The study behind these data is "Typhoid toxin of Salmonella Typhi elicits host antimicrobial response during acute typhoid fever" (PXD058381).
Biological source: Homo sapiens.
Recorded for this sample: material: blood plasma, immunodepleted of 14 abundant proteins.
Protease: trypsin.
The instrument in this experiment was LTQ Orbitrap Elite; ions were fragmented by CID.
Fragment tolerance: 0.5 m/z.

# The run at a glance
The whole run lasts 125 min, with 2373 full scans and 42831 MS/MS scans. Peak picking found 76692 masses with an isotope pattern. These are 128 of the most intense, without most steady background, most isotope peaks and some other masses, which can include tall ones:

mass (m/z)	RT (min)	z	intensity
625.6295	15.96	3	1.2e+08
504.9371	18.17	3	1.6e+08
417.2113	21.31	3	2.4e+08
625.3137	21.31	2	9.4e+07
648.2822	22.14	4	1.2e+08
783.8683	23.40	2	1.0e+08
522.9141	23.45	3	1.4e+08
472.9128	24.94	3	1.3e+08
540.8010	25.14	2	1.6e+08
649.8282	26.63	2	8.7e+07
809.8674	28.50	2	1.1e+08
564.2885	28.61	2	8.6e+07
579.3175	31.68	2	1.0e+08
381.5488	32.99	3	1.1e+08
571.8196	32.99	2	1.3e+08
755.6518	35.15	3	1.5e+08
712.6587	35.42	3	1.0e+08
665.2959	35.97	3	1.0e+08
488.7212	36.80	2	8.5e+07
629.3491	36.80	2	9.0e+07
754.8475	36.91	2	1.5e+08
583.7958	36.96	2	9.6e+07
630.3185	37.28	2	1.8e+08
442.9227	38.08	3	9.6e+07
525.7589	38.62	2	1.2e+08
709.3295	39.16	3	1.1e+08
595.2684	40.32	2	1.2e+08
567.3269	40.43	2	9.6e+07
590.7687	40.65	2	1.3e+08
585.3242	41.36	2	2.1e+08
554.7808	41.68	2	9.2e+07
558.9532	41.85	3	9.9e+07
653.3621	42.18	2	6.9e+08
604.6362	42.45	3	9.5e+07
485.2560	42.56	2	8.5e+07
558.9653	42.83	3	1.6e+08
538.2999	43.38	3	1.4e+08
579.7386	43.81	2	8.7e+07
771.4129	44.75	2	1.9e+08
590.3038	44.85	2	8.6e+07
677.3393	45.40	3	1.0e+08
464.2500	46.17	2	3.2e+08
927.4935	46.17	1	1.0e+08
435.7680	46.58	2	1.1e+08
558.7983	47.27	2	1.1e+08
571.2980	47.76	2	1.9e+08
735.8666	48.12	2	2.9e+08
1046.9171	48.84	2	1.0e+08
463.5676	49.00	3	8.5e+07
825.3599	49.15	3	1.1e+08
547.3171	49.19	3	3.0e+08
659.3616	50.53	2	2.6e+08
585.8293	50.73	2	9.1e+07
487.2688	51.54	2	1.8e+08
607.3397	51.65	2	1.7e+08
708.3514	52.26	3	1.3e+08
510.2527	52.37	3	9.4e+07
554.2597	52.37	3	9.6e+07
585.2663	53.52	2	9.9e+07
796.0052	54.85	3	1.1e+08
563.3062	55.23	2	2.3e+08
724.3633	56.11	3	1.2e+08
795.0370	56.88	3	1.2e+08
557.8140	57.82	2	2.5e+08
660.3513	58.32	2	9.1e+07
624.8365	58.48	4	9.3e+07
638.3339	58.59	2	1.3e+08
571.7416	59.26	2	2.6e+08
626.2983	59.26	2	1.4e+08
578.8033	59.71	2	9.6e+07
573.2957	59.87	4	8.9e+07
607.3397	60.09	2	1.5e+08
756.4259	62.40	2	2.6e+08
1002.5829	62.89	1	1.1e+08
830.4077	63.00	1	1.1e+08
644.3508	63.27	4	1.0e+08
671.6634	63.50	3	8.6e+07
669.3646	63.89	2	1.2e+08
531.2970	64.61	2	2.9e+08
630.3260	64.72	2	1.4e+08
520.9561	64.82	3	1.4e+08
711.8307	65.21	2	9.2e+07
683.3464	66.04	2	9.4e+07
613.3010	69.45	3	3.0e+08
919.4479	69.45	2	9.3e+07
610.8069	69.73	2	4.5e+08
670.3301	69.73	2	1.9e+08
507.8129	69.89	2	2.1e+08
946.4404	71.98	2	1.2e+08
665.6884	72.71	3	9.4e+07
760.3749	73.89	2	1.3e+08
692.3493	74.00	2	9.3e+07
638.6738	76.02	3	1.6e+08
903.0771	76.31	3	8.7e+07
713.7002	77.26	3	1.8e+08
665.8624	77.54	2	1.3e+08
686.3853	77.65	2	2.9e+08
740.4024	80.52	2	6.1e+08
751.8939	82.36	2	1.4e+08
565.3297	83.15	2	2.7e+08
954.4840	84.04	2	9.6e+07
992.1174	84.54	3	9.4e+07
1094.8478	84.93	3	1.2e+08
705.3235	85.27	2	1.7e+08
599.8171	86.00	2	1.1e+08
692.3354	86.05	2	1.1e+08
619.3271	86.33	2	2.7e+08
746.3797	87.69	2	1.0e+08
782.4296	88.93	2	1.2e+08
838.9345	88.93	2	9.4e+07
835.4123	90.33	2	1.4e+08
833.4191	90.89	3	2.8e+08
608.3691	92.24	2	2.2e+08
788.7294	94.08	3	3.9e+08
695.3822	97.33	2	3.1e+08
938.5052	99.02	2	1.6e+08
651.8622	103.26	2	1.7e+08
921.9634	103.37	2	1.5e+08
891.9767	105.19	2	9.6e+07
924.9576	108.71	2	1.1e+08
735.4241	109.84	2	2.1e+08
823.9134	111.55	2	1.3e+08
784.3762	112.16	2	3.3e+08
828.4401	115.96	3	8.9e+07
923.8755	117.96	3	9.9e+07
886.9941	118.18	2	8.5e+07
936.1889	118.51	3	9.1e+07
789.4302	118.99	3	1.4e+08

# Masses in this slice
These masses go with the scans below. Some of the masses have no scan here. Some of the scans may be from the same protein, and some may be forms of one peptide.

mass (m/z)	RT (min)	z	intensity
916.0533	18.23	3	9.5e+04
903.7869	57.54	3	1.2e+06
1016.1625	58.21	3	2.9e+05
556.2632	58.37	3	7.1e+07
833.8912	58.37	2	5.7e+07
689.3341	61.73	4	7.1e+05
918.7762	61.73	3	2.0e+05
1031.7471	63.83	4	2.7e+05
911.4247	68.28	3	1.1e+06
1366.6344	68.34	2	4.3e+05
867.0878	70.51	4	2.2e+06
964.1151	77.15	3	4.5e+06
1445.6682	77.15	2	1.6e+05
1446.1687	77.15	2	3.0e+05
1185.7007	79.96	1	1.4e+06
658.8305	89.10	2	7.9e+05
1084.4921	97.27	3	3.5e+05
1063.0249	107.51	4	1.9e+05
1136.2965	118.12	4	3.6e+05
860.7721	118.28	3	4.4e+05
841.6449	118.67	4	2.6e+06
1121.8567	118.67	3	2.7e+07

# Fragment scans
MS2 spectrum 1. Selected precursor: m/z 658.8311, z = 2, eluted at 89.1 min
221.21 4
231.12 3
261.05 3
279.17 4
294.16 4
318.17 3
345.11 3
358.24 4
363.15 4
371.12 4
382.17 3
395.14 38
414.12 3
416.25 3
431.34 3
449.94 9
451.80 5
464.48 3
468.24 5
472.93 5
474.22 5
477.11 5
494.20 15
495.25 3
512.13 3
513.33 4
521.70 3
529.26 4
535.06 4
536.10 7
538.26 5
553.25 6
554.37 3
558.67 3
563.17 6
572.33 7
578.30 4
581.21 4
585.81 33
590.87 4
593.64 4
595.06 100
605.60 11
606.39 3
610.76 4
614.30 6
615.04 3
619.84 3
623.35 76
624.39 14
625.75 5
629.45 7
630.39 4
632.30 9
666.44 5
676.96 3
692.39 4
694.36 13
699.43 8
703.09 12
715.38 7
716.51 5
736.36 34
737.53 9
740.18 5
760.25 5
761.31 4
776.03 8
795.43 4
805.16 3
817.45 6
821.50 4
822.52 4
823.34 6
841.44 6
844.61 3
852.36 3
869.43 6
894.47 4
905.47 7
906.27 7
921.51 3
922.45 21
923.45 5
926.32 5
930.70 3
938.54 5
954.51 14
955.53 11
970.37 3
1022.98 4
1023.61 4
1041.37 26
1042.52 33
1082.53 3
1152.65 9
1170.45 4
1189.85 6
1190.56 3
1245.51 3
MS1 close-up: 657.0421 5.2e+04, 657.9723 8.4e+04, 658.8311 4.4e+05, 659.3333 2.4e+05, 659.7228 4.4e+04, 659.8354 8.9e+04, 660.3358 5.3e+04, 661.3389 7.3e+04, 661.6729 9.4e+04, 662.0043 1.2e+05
What it could be:
#1 AGFSW(+31.99)IEVTFK, probability 90%
Marked peaks:
  294.16 y2
  395.14 y3
  494.20 y4
  623.35 y5
  736.36 y6
  954.51 y7
  1041.37 y8
  595.06 y9++
  1245.51 y10
  363.15 b4
  581.21 b5
  694.36 b6
  823.34 b7
  922.45 b8
  585.81 y9-H2O++
  345.11 b4-H2O
  563.17 b5-H2O
  1152.65 b10-H2O
  495.25 y4 isotope
  624.39 y5 isotope
  737.53 y6 isotope
  923.45 b8 isotope

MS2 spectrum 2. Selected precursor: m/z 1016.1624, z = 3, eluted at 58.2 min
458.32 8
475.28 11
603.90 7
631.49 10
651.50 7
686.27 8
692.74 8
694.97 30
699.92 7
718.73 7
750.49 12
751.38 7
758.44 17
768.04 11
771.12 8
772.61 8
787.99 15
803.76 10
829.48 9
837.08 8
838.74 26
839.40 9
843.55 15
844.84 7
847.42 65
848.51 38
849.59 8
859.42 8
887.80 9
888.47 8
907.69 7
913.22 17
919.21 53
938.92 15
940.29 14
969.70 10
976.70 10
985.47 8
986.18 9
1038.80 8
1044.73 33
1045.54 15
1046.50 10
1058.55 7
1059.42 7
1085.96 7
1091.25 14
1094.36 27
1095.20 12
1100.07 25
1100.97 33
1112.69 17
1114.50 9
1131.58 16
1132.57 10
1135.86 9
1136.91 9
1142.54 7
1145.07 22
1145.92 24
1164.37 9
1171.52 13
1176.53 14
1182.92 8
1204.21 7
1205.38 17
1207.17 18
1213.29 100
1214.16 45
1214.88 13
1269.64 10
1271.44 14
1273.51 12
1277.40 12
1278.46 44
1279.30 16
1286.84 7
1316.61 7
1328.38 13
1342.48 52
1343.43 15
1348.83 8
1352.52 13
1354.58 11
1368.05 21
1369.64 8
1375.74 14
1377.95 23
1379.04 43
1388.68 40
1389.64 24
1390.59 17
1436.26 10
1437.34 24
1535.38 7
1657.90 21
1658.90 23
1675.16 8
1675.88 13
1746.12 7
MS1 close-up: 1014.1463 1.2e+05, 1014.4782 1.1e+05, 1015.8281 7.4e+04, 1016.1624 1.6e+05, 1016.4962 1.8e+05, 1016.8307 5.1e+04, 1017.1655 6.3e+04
What it could be:
#1 YKAEEHTVVLTVTGEPC(+57.02)HFPFQYHR as its M+1 isotope, probability 90%
Marked peaks:
  475.28 y3
  750.49 y5
  847.42 y6
  1131.58 y8
  1388.68 y10
  694.97 y10++
  787.99 y12++
  1675.88 y13
  838.74 y13++
  887.80 y14++
  938.92 y15++
  1044.73 y17++
  1094.36 y18++
  1213.29 y20++
  1342.48 y22++
  1377.95 y23++
  919.21 y23+++
  758.44 b6
  859.42 b7
  1657.90 b15
  1100.07 b19++
  1368.05 b23++
  1436.26 b24++
  458.32 y3-NH3
  1114.50 y8-NH3
  1273.51 y9-H2O
  1204.21 y20-H2O++
  1091.25 b19-H2O++
  751.38 y5 isotope
  848.51 y6 isotope
  1132.57 y8 isotope
  1389.64 y10 isotope
  1658.90 b15 isotope

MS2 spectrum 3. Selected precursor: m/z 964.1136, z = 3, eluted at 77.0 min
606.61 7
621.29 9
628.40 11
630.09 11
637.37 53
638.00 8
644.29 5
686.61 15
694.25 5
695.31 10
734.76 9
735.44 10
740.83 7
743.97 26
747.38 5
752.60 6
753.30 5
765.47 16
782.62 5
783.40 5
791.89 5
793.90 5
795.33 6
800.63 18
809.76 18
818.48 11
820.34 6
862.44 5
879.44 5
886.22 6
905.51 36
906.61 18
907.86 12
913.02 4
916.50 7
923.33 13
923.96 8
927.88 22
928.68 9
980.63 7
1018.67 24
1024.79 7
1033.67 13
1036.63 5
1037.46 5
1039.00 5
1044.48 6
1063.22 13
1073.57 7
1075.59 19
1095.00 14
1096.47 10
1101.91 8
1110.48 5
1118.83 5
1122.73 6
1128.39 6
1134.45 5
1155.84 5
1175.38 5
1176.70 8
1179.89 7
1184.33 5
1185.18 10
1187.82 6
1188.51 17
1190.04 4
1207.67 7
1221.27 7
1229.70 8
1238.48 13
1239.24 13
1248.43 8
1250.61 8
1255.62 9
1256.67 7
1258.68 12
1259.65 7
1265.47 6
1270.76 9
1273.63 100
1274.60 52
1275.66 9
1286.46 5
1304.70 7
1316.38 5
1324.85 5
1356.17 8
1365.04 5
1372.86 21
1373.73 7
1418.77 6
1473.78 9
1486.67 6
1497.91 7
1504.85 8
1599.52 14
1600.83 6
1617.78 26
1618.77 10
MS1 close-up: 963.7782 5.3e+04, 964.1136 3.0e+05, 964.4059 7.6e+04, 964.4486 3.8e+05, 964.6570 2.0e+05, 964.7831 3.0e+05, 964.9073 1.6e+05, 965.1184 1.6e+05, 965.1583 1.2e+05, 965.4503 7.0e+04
What it could be:
#1 EESSSGSSHAVMDISLPTGISANEEDLK, probability 99%
Marked peaks:
  747.38 y6
  818.48 y7
  905.51 y8
  1018.67 y9
  1075.59 y10
  1176.70 y11
  1273.63 y12
  637.37 y12++
  1473.78 y14
  1229.70 y24++
  1304.70 b13
  1617.78 b16
  809.76 b16++
  1258.68 b25++
  1372.86 b27++
  1255.62 y12-H2O
  1486.67 b15-H2O
  743.97 b15-H2O++
  800.63 b16-H2O++
  1185.18 b24-H2O++
  906.61 y8 isotope
  1274.60 y12 isotope
  1618.77 b16 isotope

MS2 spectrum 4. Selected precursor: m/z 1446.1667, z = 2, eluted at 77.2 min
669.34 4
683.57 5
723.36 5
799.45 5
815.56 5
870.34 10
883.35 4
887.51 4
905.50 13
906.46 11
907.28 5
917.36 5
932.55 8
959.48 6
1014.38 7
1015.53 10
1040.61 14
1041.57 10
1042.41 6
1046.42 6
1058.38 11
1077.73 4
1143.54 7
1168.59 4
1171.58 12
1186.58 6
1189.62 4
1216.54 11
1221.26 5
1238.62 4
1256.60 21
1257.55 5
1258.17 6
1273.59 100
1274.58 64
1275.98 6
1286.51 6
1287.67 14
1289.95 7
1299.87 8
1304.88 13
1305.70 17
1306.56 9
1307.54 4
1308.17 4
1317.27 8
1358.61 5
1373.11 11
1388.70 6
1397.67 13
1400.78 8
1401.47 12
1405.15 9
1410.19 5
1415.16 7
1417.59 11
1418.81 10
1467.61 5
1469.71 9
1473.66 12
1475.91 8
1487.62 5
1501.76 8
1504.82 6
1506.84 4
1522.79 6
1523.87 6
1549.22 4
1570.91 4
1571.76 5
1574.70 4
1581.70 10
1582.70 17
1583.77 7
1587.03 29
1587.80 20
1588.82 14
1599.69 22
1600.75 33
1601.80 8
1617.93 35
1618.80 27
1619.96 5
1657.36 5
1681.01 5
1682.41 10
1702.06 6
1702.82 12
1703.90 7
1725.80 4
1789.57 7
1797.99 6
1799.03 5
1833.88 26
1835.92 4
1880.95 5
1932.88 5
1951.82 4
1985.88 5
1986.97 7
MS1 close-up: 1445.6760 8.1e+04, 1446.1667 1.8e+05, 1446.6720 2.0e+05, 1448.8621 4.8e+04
What it could be:
#1 EESSSGSSHAVMDISLPTGISAN(+0.98)EEDLK, probability 60%
Marked peaks:
  1587.80 y15
  1702.82 y16
  1833.88 y17
  1932.88 y18
  1186.58 y23++
  1273.59 y25++
  1317.27 y26++
  959.48 b10
  1058.38 b11
  1189.62 b12
  1417.59 b14
  1985.88 b20
  1256.60 y12-H2O
  870.34 b9-H2O
  1171.58 b12-H2O
  1286.51 b13-H2O
  1599.69 b16-H2O
  723.36 a8
  1588.82 y15 isotope
  1703.90 y16 isotope

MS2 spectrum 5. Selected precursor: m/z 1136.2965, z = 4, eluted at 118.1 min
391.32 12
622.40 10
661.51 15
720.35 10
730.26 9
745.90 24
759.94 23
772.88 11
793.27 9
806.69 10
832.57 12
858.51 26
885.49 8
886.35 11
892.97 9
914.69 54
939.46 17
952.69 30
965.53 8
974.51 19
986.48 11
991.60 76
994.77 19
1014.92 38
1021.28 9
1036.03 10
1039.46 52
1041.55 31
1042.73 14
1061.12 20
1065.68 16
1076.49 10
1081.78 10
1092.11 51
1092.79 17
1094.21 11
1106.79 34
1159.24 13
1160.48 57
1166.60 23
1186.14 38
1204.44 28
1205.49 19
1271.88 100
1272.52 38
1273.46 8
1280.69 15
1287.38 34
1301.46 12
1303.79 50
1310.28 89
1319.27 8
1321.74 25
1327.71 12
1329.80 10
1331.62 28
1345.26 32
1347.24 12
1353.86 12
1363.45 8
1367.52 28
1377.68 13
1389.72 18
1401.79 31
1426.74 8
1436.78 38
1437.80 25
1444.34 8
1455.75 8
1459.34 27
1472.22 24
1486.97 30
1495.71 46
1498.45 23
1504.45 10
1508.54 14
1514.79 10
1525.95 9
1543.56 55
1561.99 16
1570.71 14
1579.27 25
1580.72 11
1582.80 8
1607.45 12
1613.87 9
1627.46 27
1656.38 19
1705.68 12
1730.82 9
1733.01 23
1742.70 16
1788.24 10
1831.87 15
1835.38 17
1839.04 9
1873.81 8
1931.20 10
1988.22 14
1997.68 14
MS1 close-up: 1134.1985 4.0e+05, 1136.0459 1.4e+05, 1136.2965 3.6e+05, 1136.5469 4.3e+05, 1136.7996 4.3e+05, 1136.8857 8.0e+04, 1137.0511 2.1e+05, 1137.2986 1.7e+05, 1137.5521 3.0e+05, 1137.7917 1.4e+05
What it could be:
#1 QPNC(+57.02)DDPETEEAALVAIDYINQNLPWGYKHTLNQIDEVK as its M+1 isotope, probability 80%
#2 QPNC(+57.02)DDPETEEAALVAIDYIN(+0.98)QNLPWGYKHTLNQIDEVK, probability 5%
Deamidation and a 13C precursor both add about 1 Da.
Marked peaks for the first candidate:
  772.88 y13++
  1730.82 y14
  914.69 y15++
  1092.11 y18++
  1287.38 y21++
  1436.78 y24++
  991.60 y25+++
  1613.87 y28++
  1076.49 y28+++
  730.26 b6
  1570.71 b14
  1301.46 b23++
  1039.46 b9-H2O
  1733.01 b30-H2O++

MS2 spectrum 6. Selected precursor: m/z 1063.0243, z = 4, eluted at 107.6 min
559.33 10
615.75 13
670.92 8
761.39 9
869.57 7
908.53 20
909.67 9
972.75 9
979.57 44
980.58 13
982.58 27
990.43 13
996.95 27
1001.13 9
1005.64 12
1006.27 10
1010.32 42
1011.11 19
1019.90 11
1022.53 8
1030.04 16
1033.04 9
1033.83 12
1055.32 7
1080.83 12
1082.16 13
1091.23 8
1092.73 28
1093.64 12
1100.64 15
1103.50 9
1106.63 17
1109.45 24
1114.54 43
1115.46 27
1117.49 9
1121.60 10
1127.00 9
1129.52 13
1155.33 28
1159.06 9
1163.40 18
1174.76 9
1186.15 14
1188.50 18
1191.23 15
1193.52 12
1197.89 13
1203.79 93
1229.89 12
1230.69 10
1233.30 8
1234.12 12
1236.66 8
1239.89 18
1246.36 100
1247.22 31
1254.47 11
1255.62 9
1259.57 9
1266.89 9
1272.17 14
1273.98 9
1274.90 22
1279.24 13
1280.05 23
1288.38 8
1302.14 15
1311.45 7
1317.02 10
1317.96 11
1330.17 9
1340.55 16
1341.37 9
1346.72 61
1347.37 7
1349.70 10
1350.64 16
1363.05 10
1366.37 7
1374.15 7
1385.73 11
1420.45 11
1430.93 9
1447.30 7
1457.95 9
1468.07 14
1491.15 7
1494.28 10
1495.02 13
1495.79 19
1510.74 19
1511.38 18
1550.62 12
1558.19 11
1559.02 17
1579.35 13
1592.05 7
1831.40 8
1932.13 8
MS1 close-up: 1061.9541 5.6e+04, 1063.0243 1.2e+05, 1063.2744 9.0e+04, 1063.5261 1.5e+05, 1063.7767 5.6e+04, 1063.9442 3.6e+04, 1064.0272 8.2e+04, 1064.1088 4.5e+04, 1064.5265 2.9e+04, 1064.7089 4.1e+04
What it could be:
#1 VLSNVESGFSLKPC(+57.02)ALSEIGC(+57.02)HMNIFQHLAFSDVDVAR as its M+1 isotope, probability 35%
#2 VLSNVESGFSLKPC(+57.02)ALSEIGC(+57.02)HMN(+0.98)IFQHLAFSDVDVAR, probability 35%
#3 VLSNVESGFSLKPC(+57.02)ALSEIGC(+57.02)HMNIFQ(+0.98)HLAFSDVDVAR, probability 10%
Marked peaks for the first candidate:
  559.33 y5
  761.39 y7
  908.53 y8
  979.57 y9
  1092.73 y10
  1080.83 y18++
  1109.45 y19++
  1273.98 y22++
  1330.17 y23++
  1494.28 y26++
  1558.19 y27++
  1246.36 y33+++
  1279.24 y34+++
  1193.52 b22++
  1259.57 b23++
  1114.54 b30+++
  909.67 y8 isotope
  980.58 y9 isotope
  1093.64 y10 isotope

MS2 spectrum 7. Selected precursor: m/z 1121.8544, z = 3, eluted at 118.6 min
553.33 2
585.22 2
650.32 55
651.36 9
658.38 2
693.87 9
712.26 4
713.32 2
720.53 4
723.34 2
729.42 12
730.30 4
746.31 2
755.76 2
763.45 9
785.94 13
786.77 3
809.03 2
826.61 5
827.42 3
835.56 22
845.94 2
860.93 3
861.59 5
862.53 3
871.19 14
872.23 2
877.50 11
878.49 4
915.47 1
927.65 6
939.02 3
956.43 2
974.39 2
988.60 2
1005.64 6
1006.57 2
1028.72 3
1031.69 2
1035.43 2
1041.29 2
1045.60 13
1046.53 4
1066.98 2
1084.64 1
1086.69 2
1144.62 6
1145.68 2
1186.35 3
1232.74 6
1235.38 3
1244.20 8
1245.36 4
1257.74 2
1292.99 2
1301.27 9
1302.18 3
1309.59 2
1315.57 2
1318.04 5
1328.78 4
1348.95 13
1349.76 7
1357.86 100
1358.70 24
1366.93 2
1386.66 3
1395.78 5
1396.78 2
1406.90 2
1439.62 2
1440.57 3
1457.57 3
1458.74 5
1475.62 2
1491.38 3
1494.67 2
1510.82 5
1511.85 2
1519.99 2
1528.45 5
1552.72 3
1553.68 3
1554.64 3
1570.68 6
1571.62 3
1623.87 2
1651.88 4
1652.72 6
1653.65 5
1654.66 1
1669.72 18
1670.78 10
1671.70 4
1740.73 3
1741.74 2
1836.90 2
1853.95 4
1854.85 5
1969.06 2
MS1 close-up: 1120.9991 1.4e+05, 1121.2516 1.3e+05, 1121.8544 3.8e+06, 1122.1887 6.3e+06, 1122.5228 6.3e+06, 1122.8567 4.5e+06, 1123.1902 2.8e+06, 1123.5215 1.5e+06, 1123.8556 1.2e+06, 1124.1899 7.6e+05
What it could be:
#1 QPNC(+57.02)DDPETEEAALVAIDYINQNLPWGYK, probability 99%
Marked peaks:
  553.33 y4
  650.32 y5
  763.45 y6
  877.50 y7
  1005.64 y8
  1232.74 y10
  1395.78 y11
  1510.82 y12
  1623.87 y13
  1186.35 b10
  1386.66 b12
  693.87 b12++
  1457.57 b13
  729.42 b13++
  1570.68 b14
  785.94 b14++
  1669.72 b15
  835.56 b15++
  1740.73 b16
  871.19 b16++
  1853.95 b17
  1244.20 b22++
  1301.27 b23++
  1357.86 b24++
  712.26 b6-H2O
  1439.62 b13-H2O
  1440.57 b13-NH3
  1553.68 b14-NH3
  1652.72 b15-NH3
  1348.95 b24-H2O++
  651.36 y5 isotope
  878.49 y7 isotope
  1006.57 y8 isotope
  1396.78 y11 isotope
  1511.85 y12 isotope
  1554.64 b14-NH3 isotope
  1571.62 b14 isotope
  1653.65 b15-NH3 isotope
  1670.78 b15 isotope
  1741.74 b16 isotope
  1854.85 b17 isotope

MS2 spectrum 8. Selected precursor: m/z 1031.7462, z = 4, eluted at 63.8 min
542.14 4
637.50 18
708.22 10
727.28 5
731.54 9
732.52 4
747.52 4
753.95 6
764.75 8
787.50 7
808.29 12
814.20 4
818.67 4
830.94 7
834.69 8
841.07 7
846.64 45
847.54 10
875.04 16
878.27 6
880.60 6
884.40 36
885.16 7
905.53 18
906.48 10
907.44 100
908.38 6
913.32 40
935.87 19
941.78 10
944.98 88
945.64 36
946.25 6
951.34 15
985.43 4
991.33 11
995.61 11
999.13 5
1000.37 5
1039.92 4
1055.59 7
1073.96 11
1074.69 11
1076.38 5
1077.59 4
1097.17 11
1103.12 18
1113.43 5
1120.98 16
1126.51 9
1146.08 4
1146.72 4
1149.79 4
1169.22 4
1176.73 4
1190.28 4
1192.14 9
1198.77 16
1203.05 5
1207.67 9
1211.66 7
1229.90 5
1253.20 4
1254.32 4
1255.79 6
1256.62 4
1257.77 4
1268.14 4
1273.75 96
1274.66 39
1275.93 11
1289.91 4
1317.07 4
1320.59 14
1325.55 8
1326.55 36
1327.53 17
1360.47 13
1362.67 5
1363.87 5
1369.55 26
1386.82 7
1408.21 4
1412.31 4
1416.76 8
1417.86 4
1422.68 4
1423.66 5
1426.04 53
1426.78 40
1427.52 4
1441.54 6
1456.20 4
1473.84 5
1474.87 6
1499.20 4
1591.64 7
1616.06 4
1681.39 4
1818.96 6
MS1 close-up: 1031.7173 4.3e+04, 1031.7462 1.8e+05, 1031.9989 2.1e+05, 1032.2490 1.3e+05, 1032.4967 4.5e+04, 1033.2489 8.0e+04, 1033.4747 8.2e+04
What it could be:
#1 IVAC(+57.02)ASYKPSREESSSGSSHAVMDISLPTGISANEEDLK as its M+1 isotope, probability 75%
#2 IVAC(+57.02)ASYKPSR(+0.98)EESSSGSSHAVMDISLPTGISANEEDLK, probability 5%
#3 IVAC(+57.02)ASYKPSREESSSGSSHAVMDISLPTGISAN(+0.98)EEDLK, probability 5%
Marked peaks for the first candidate:
  1176.73 y11
  1273.75 y12
  637.50 y12++
  1386.82 y13
  1616.06 y31++
  1362.67 b12
  731.54 b21+++
  1146.08 b22++
  1211.66 b23++
  808.29 b23+++
  846.64 b24+++
  1325.55 b25++
  884.40 b25+++
  913.32 b26+++
  1426.04 b27++
  1073.96 b31+++
  1126.51 b33+++
  1207.67 b35+++
  1326.55 b38+++
  905.53 y8 or b17++
  1369.55 b26++ or y13-NH3
  1274.66 y12 isotope

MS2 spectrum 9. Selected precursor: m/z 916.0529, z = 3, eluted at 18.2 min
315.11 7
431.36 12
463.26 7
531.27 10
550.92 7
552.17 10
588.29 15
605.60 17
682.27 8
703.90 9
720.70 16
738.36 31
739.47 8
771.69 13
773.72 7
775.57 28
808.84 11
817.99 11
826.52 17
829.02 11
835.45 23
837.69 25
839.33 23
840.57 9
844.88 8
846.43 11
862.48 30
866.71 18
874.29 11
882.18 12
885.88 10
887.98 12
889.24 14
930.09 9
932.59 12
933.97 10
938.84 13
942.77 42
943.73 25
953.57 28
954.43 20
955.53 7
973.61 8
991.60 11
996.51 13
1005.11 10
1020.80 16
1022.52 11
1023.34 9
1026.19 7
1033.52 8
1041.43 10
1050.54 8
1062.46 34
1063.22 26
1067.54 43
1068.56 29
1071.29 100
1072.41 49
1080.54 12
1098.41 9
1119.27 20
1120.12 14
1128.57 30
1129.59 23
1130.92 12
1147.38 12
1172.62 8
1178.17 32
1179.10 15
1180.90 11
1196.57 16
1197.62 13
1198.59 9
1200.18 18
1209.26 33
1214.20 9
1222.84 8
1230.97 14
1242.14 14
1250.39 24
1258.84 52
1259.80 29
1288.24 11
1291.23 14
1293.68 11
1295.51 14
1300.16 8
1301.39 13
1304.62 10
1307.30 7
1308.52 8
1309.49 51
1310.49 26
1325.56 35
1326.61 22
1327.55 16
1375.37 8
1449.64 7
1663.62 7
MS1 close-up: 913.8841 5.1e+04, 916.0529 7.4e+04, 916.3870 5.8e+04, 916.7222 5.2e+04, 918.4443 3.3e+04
What it could be:
#1 KTTC(+57.02)NPC(+57.02)PLGYKEEN(+0.98)NTGEC(+57.02)C(+57.02)GR, probability 20%
#2 KTTC(+57.02)N(+0.98)PC(+57.02)PLGYKEENNTGEC(+57.02)C(+57.02)GR, probability 20%
The doubt is over which residue is modified.
Marked peaks for the first candidate:
  552.17 y4
  738.36 y6
  839.33 y7
  953.57 y8
  942.77 y16++
  1071.29 y18++
  1128.57 y19++
  1309.49 y22++
  862.48 b7
  775.57 b13++
  1005.11 b17++
  1033.52 b18++
  1098.41 b19++
  1178.17 b20++
  1050.54 y9-H2O
  588.29 b5-NH3
  463.26 a4
  739.47 y6 isotope

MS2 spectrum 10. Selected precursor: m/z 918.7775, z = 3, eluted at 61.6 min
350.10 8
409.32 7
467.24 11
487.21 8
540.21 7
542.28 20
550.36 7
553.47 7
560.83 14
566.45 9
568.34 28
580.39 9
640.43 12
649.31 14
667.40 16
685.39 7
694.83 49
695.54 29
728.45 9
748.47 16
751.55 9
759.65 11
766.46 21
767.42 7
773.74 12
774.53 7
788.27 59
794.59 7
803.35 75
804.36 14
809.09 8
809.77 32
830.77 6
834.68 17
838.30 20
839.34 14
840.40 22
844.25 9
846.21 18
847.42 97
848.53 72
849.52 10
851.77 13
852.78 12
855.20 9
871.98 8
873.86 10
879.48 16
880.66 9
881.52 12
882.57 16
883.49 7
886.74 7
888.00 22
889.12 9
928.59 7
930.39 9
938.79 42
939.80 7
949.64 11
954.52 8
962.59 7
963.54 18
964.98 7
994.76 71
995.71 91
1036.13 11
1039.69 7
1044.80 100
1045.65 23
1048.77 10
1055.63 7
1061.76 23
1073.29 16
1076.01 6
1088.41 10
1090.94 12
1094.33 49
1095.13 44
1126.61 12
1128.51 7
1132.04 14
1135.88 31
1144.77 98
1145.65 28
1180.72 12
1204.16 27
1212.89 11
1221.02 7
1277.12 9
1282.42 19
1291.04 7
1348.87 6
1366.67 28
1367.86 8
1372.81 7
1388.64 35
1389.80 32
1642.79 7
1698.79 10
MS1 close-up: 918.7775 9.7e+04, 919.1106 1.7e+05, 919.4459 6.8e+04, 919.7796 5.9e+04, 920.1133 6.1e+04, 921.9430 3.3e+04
What it could be:
#1 AEEHTVVLTVTGEPC(+57.02)HFPFQYHR, probability 99%
Marked peaks:
  847.42 y6
  566.45 y8++
  1388.64 y10
  694.83 y10++
  759.65 y11++
  788.27 y12++
  838.30 y13++
  888.00 y14++
  938.79 y15++
  994.76 y16++
  1044.80 y17++
  1094.33 y18++
  1144.77 y19++
  467.24 b4
  568.34 b5
  667.40 b6
  766.46 b7
  879.48 b8
  1180.72 b11
  1366.67 b13
  954.52 b17++
  1204.16 y20-H2O++
  550.36 b5-H2O
  649.31 b6-H2O
  748.47 b7-H2O
  962.59 b9-H2O
  871.98 b16-H2O++
  803.35 b15-H2O++ or y20-H2O+++
  767.42 b7 isotope
  880.66 b8 isotope
  1367.86 b13 isotope
  1389.80 y10 isotope

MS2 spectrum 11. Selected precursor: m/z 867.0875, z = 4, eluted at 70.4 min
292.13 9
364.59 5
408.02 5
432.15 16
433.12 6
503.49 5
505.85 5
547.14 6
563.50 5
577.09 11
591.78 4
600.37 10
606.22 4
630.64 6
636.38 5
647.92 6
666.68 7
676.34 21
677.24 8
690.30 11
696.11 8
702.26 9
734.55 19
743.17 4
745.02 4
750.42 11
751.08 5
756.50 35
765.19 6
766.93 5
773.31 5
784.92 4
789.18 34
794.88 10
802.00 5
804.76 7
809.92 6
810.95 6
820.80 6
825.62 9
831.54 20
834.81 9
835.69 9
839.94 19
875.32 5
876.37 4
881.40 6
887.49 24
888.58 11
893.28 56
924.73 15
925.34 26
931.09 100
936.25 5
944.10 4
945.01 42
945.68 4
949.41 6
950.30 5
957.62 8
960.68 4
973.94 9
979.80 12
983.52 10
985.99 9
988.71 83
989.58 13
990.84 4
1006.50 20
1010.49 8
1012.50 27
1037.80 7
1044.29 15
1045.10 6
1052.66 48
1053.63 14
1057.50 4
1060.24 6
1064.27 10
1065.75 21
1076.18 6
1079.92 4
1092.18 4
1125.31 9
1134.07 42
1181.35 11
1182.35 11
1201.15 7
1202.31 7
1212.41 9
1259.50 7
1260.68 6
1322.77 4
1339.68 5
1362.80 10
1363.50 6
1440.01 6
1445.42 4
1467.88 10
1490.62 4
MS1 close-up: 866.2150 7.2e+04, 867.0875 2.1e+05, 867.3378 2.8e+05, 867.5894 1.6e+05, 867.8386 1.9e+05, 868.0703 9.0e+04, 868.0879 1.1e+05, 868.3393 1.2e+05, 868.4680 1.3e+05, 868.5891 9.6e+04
What it could be:
#1 C(+39.99)QC(+57.02)DELC(+57.02)SYYQSC(+57.02)C(+57.02)TDYTAEC(+57.02)KPQVTR, probability 70%
Marked peaks:
  503.49 y4
  600.37 y5
  1467.88 y12
  734.55 y12++
  784.92 y13++
  577.09 y14+++
  945.01 y15++
  988.71 y16++
  1052.66 y17++
  702.26 y17+++
  1134.07 y18++
  756.50 y18+++
  839.94 y20+++
  893.28 y21+++
  931.09 y22+++
  973.94 y23+++
  1012.50 y24+++
  1065.75 y25+++
  432.15 b3
  547.14 b4
  676.34 b5
  789.18 b6
  1490.62 b11
  1057.50 b16++
  1181.35 b9-H2O
  1182.35 b9-NH3
  433.12 b3 isotope
  677.24 b5 isotope

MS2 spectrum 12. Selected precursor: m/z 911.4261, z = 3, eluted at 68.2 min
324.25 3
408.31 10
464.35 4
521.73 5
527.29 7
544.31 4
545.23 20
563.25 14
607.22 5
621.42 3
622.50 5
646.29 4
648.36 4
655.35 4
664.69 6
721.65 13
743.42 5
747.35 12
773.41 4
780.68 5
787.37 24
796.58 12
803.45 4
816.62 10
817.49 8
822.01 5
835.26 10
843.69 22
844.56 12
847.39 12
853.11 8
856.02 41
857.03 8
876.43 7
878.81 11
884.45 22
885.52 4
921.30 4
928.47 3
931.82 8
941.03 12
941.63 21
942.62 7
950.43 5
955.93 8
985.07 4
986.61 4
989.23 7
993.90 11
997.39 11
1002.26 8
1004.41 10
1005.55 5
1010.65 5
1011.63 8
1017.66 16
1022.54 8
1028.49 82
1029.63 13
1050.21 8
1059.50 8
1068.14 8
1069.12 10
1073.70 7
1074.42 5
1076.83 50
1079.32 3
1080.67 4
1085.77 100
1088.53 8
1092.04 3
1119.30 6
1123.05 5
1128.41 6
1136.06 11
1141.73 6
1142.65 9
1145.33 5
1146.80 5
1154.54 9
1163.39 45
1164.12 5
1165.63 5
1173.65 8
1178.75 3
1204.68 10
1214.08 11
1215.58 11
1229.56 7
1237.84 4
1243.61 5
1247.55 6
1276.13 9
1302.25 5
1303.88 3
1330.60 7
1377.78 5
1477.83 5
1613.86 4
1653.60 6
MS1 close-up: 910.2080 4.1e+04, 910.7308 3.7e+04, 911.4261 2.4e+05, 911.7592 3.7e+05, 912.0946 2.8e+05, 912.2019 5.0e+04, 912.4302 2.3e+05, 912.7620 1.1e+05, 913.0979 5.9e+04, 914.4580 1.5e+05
What it could be:
#1 TSESGTPSSSTPQENTISGYSLLTC(+57.02)K, probability 99%
Marked peaks:
  408.31 y3
  884.45 y7
  1028.49 y9
  1141.73 y10
  743.42 y13++
  1613.86 y14
  856.02 y15++
  993.90 y18++
  1085.77 y20++
  1136.06 y21++
  563.25 b6
  747.35 b8
  921.30 b10
  1022.54 b11
  1247.55 b13
  796.58 b16++
  1163.39 b23++
  941.03 y17-H2O++
  1076.83 y20-H2O++
  545.23 b6-H2O
  1004.41 b11-H2O
  1229.56 b13-H2O
  787.37 b16-H2O++
  997.39 b20-H2O++
  1204.68 b24-H2O++
  847.39 y15-NH3++ or y15-H2O++
  941.63 y8 or y17-NH3++
  885.52 y7 isotope
  1005.55 b11-H2O isotope
  1029.63 y9 isotope

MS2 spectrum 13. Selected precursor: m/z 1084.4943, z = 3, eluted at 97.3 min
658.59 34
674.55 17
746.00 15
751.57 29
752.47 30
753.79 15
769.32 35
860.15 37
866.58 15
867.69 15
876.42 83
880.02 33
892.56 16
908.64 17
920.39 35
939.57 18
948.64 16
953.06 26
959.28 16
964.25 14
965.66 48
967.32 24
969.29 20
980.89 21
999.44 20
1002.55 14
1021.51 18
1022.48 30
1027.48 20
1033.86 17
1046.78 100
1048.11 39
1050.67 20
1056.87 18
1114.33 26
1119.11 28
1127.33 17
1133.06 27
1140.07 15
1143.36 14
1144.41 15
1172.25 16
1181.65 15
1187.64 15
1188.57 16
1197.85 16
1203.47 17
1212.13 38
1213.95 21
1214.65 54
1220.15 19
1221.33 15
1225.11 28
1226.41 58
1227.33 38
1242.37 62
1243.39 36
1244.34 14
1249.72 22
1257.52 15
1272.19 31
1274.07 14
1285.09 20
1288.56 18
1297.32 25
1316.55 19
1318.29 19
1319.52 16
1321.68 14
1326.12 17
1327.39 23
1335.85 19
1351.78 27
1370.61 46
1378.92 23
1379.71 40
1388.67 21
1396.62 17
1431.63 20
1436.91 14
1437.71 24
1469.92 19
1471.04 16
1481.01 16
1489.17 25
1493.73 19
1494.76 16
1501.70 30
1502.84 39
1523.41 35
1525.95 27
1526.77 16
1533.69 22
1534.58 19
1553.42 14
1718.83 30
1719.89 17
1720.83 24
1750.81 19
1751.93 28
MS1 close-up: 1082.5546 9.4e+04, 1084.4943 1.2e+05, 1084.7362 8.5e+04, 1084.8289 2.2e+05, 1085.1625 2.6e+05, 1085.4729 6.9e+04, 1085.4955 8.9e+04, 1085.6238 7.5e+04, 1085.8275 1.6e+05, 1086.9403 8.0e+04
What it could be: no confident match

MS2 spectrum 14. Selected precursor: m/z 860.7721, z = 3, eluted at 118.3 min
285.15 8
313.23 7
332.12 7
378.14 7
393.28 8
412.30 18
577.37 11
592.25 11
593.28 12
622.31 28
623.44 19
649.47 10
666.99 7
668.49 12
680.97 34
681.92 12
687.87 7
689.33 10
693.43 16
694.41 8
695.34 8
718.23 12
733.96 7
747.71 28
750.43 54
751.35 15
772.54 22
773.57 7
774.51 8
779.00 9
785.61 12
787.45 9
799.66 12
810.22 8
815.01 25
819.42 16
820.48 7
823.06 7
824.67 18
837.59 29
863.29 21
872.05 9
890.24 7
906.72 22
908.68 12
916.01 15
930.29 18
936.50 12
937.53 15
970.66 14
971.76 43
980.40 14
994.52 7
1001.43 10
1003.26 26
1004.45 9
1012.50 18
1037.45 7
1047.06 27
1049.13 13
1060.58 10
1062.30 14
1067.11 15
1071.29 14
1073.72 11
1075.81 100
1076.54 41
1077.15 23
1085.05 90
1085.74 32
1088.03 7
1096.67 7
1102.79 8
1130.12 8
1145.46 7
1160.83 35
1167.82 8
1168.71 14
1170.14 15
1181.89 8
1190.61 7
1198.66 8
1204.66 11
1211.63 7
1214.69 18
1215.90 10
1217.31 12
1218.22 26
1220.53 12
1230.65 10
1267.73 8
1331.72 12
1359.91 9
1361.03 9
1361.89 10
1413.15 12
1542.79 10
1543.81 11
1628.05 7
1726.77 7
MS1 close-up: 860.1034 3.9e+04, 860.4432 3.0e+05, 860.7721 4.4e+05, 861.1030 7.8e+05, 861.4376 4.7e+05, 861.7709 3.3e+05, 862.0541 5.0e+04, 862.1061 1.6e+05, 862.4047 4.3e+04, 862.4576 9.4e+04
What it could be: no peptide assigned

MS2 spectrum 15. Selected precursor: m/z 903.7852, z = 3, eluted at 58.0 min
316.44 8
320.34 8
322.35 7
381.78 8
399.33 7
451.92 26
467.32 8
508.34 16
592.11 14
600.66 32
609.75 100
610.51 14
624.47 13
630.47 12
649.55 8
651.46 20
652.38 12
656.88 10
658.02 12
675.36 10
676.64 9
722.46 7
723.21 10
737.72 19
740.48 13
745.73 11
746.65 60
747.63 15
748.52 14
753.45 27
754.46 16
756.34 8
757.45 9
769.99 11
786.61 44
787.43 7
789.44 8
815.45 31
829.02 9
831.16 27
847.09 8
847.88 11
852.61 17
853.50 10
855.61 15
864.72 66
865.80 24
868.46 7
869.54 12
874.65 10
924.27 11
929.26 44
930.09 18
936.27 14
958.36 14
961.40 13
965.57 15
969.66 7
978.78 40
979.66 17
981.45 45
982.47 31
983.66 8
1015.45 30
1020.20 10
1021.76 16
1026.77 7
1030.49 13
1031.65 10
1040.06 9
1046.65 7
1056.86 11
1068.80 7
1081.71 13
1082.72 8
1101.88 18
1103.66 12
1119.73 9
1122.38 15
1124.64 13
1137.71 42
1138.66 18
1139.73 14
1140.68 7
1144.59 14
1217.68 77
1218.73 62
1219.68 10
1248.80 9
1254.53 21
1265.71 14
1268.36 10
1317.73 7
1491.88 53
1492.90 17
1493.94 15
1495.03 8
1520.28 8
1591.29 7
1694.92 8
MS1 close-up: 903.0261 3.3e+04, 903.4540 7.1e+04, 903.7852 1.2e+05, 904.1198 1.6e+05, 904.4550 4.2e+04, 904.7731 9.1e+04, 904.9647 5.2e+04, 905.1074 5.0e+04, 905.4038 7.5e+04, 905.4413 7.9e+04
What it could be:
#1 HRQGPVNLLSDPEQGVEVTGQYER as its M+1 isotope, probability 50%
#2 HRQGPVNLLSDPEQ(+0.98)GVEVTGQYER, probability 25%
Deamidation and a 13C precursor both add about 1 Da.
Marked peaks for the first candidate:
  467.32 y3
  753.45 y6
  852.61 y7
  981.45 y8
  1137.71 y10
  1265.71 y11
  1491.88 y13
  746.65 y13++
  847.88 y15++
  675.36 b6
  789.44 b7
  451.92 b8++
  1015.45 b9
  508.34 b9++
  1217.68 b11
  609.75 b11++
  658.02 b12++
  722.46 b13++
  786.61 b14++
  864.72 b16++
  929.26 b17++
  978.78 b18++
  855.61 b16-H2O++
  969.66 b18-H2O++
  1020.20 b19-H2O++
  754.46 y6 isotope
  853.50 y7 isotope
  982.47 y8 isotope
  1138.66 y10 isotope
  1218.73 b11 isotope
  1492.90 y13 isotope

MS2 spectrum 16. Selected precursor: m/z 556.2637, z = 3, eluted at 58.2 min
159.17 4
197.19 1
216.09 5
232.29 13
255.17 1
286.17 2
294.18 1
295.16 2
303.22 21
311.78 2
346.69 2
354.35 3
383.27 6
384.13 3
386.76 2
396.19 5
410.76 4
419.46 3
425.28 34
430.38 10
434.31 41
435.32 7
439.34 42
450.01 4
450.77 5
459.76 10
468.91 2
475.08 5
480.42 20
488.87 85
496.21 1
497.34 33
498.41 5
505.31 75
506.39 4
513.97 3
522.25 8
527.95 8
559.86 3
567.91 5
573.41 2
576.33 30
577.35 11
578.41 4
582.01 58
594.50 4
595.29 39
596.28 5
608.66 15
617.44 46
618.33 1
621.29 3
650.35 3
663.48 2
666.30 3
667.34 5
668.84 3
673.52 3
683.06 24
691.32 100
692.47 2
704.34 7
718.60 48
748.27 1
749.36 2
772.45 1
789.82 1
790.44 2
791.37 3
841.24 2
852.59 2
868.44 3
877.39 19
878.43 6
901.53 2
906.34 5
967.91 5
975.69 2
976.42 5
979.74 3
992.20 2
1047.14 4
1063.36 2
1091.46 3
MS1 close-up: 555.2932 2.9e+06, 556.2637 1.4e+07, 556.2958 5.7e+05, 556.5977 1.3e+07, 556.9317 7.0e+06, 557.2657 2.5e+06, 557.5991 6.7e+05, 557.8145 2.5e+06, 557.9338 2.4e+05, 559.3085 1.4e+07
What it could be:
#1 DWHGVPGQVDAAMAGR, probability 99%
Marked peaks:
  232.29 y2
  303.22 y3
  434.31 y4
  505.31 y5
  576.33 y6
  691.32 y7
  790.44 y8
  459.76 y9++
  496.21 b4
  595.29 b5
  749.36 b7
  877.39 b8
  976.42 b9
  1091.46 b10
  582.01 b11++
  617.44 b12++
  683.06 b13++
  718.60 b14++
  430.38 b8-H2O++
  439.34 b8++ or b3
  608.66 b12-H2O++ or b12-NH3++
  159.17 imm W
  435.32 y4 isotope
  506.39 y5 isotope
  577.35 y6 isotope
  596.28 b5 isotope
  878.43 b8 isotope

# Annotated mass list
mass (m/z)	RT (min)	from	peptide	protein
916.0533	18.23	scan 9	KTTC(+57.02)NPC(+57.02)PLGYKEEN(+0.98)NTGEC(+57.02)C(+57.02)GR (only a guess)	VWF, if the peptide is right
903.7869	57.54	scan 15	HRQGPVNLLSDPEQGVEVTGQYER as its M+1 isotope (only a guess)	ITIH4, if the peptide is right
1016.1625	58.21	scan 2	YKAEEHTVVLTVTGEPC(+57.02)HFPFQYHR as its M+1 isotope	F12
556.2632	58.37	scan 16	DWHGVPGQVDAAMAGR	VTN
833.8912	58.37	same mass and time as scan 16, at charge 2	DWHGVPGQVDAAMAGR	VTN
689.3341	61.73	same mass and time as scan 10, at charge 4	AEEHTVVLTVTGEPC(+57.02)HFPFQYHR	F12
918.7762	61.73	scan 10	AEEHTVVLTVTGEPC(+57.02)HFPFQYHR	F12
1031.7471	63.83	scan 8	IVAC(+57.02)ASYKPSREESSSGSSHAVMDISLPTGISANEEDLK as its M+1 isotope (modification uncertain)	C5
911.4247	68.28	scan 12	TSESGTPSSSTPQENTISGYSLLTC(+57.02)K	KLKB1
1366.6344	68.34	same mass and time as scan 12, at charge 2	TSESGTPSSSTPQENTISGYSLLTC(+57.02)K	KLKB1
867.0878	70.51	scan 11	C(+39.99)QC(+57.02)DELC(+57.02)SYYQSC(+57.02)C(+57.02)TDYTAEC(+57.02)KPQVTR (uncertain)	VTN, if the peptide is right
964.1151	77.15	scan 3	EESSSGSSHAVMDISLPTGISANEEDLK	C5
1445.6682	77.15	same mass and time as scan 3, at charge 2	EESSSGSSHAVMDISLPTGISANEEDLK	C5
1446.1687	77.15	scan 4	EESSSGSSHAVMDISLPTGISAN(+0.98)EEDLK (uncertain)	C5, if the peptide is right
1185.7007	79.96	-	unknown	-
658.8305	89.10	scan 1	AGFSW(+31.99)IEVTFK	ITIH4
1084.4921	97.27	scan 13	unknown	-
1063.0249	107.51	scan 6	VLSNVESGFSLKPC(+57.02)ALSEIGC(+57.02)HMNIFQHLAFSDVDVAR as its M+1 isotope (only a guess)	KLKB1, if the peptide is right
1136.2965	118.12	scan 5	QPNC(+57.02)DDPETEEAALVAIDYINQNLPWGYKHTLNQIDEVK as its M+1 isotope (uncertain)	AHSG
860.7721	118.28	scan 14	unknown	-
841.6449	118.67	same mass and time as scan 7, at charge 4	QPNC(+57.02)DDPETEEAALVAIDYINQNLPWGYK	AHSG
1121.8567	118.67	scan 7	QPNC(+57.02)DDPETEEAALVAIDYINQNLPWGYK	AHSG

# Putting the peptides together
- Scans 2 and 10: 2 peptides of Coagulation factor XII (F12, P00748). These scans cover residues 31-55 of its 615 residues.
- Scans 3 and 8: 2 peptides of Complement C5 (C5, P01031). These scans cover residues 1402-1440 of its 1676 residues. Scan 4 may belong here too.
- Scans 5 and 7: 2 peptides of Alpha-2-HS-glycoprotein (AHSG, P02765). These scans cover residues 29-67 of its 367 residues.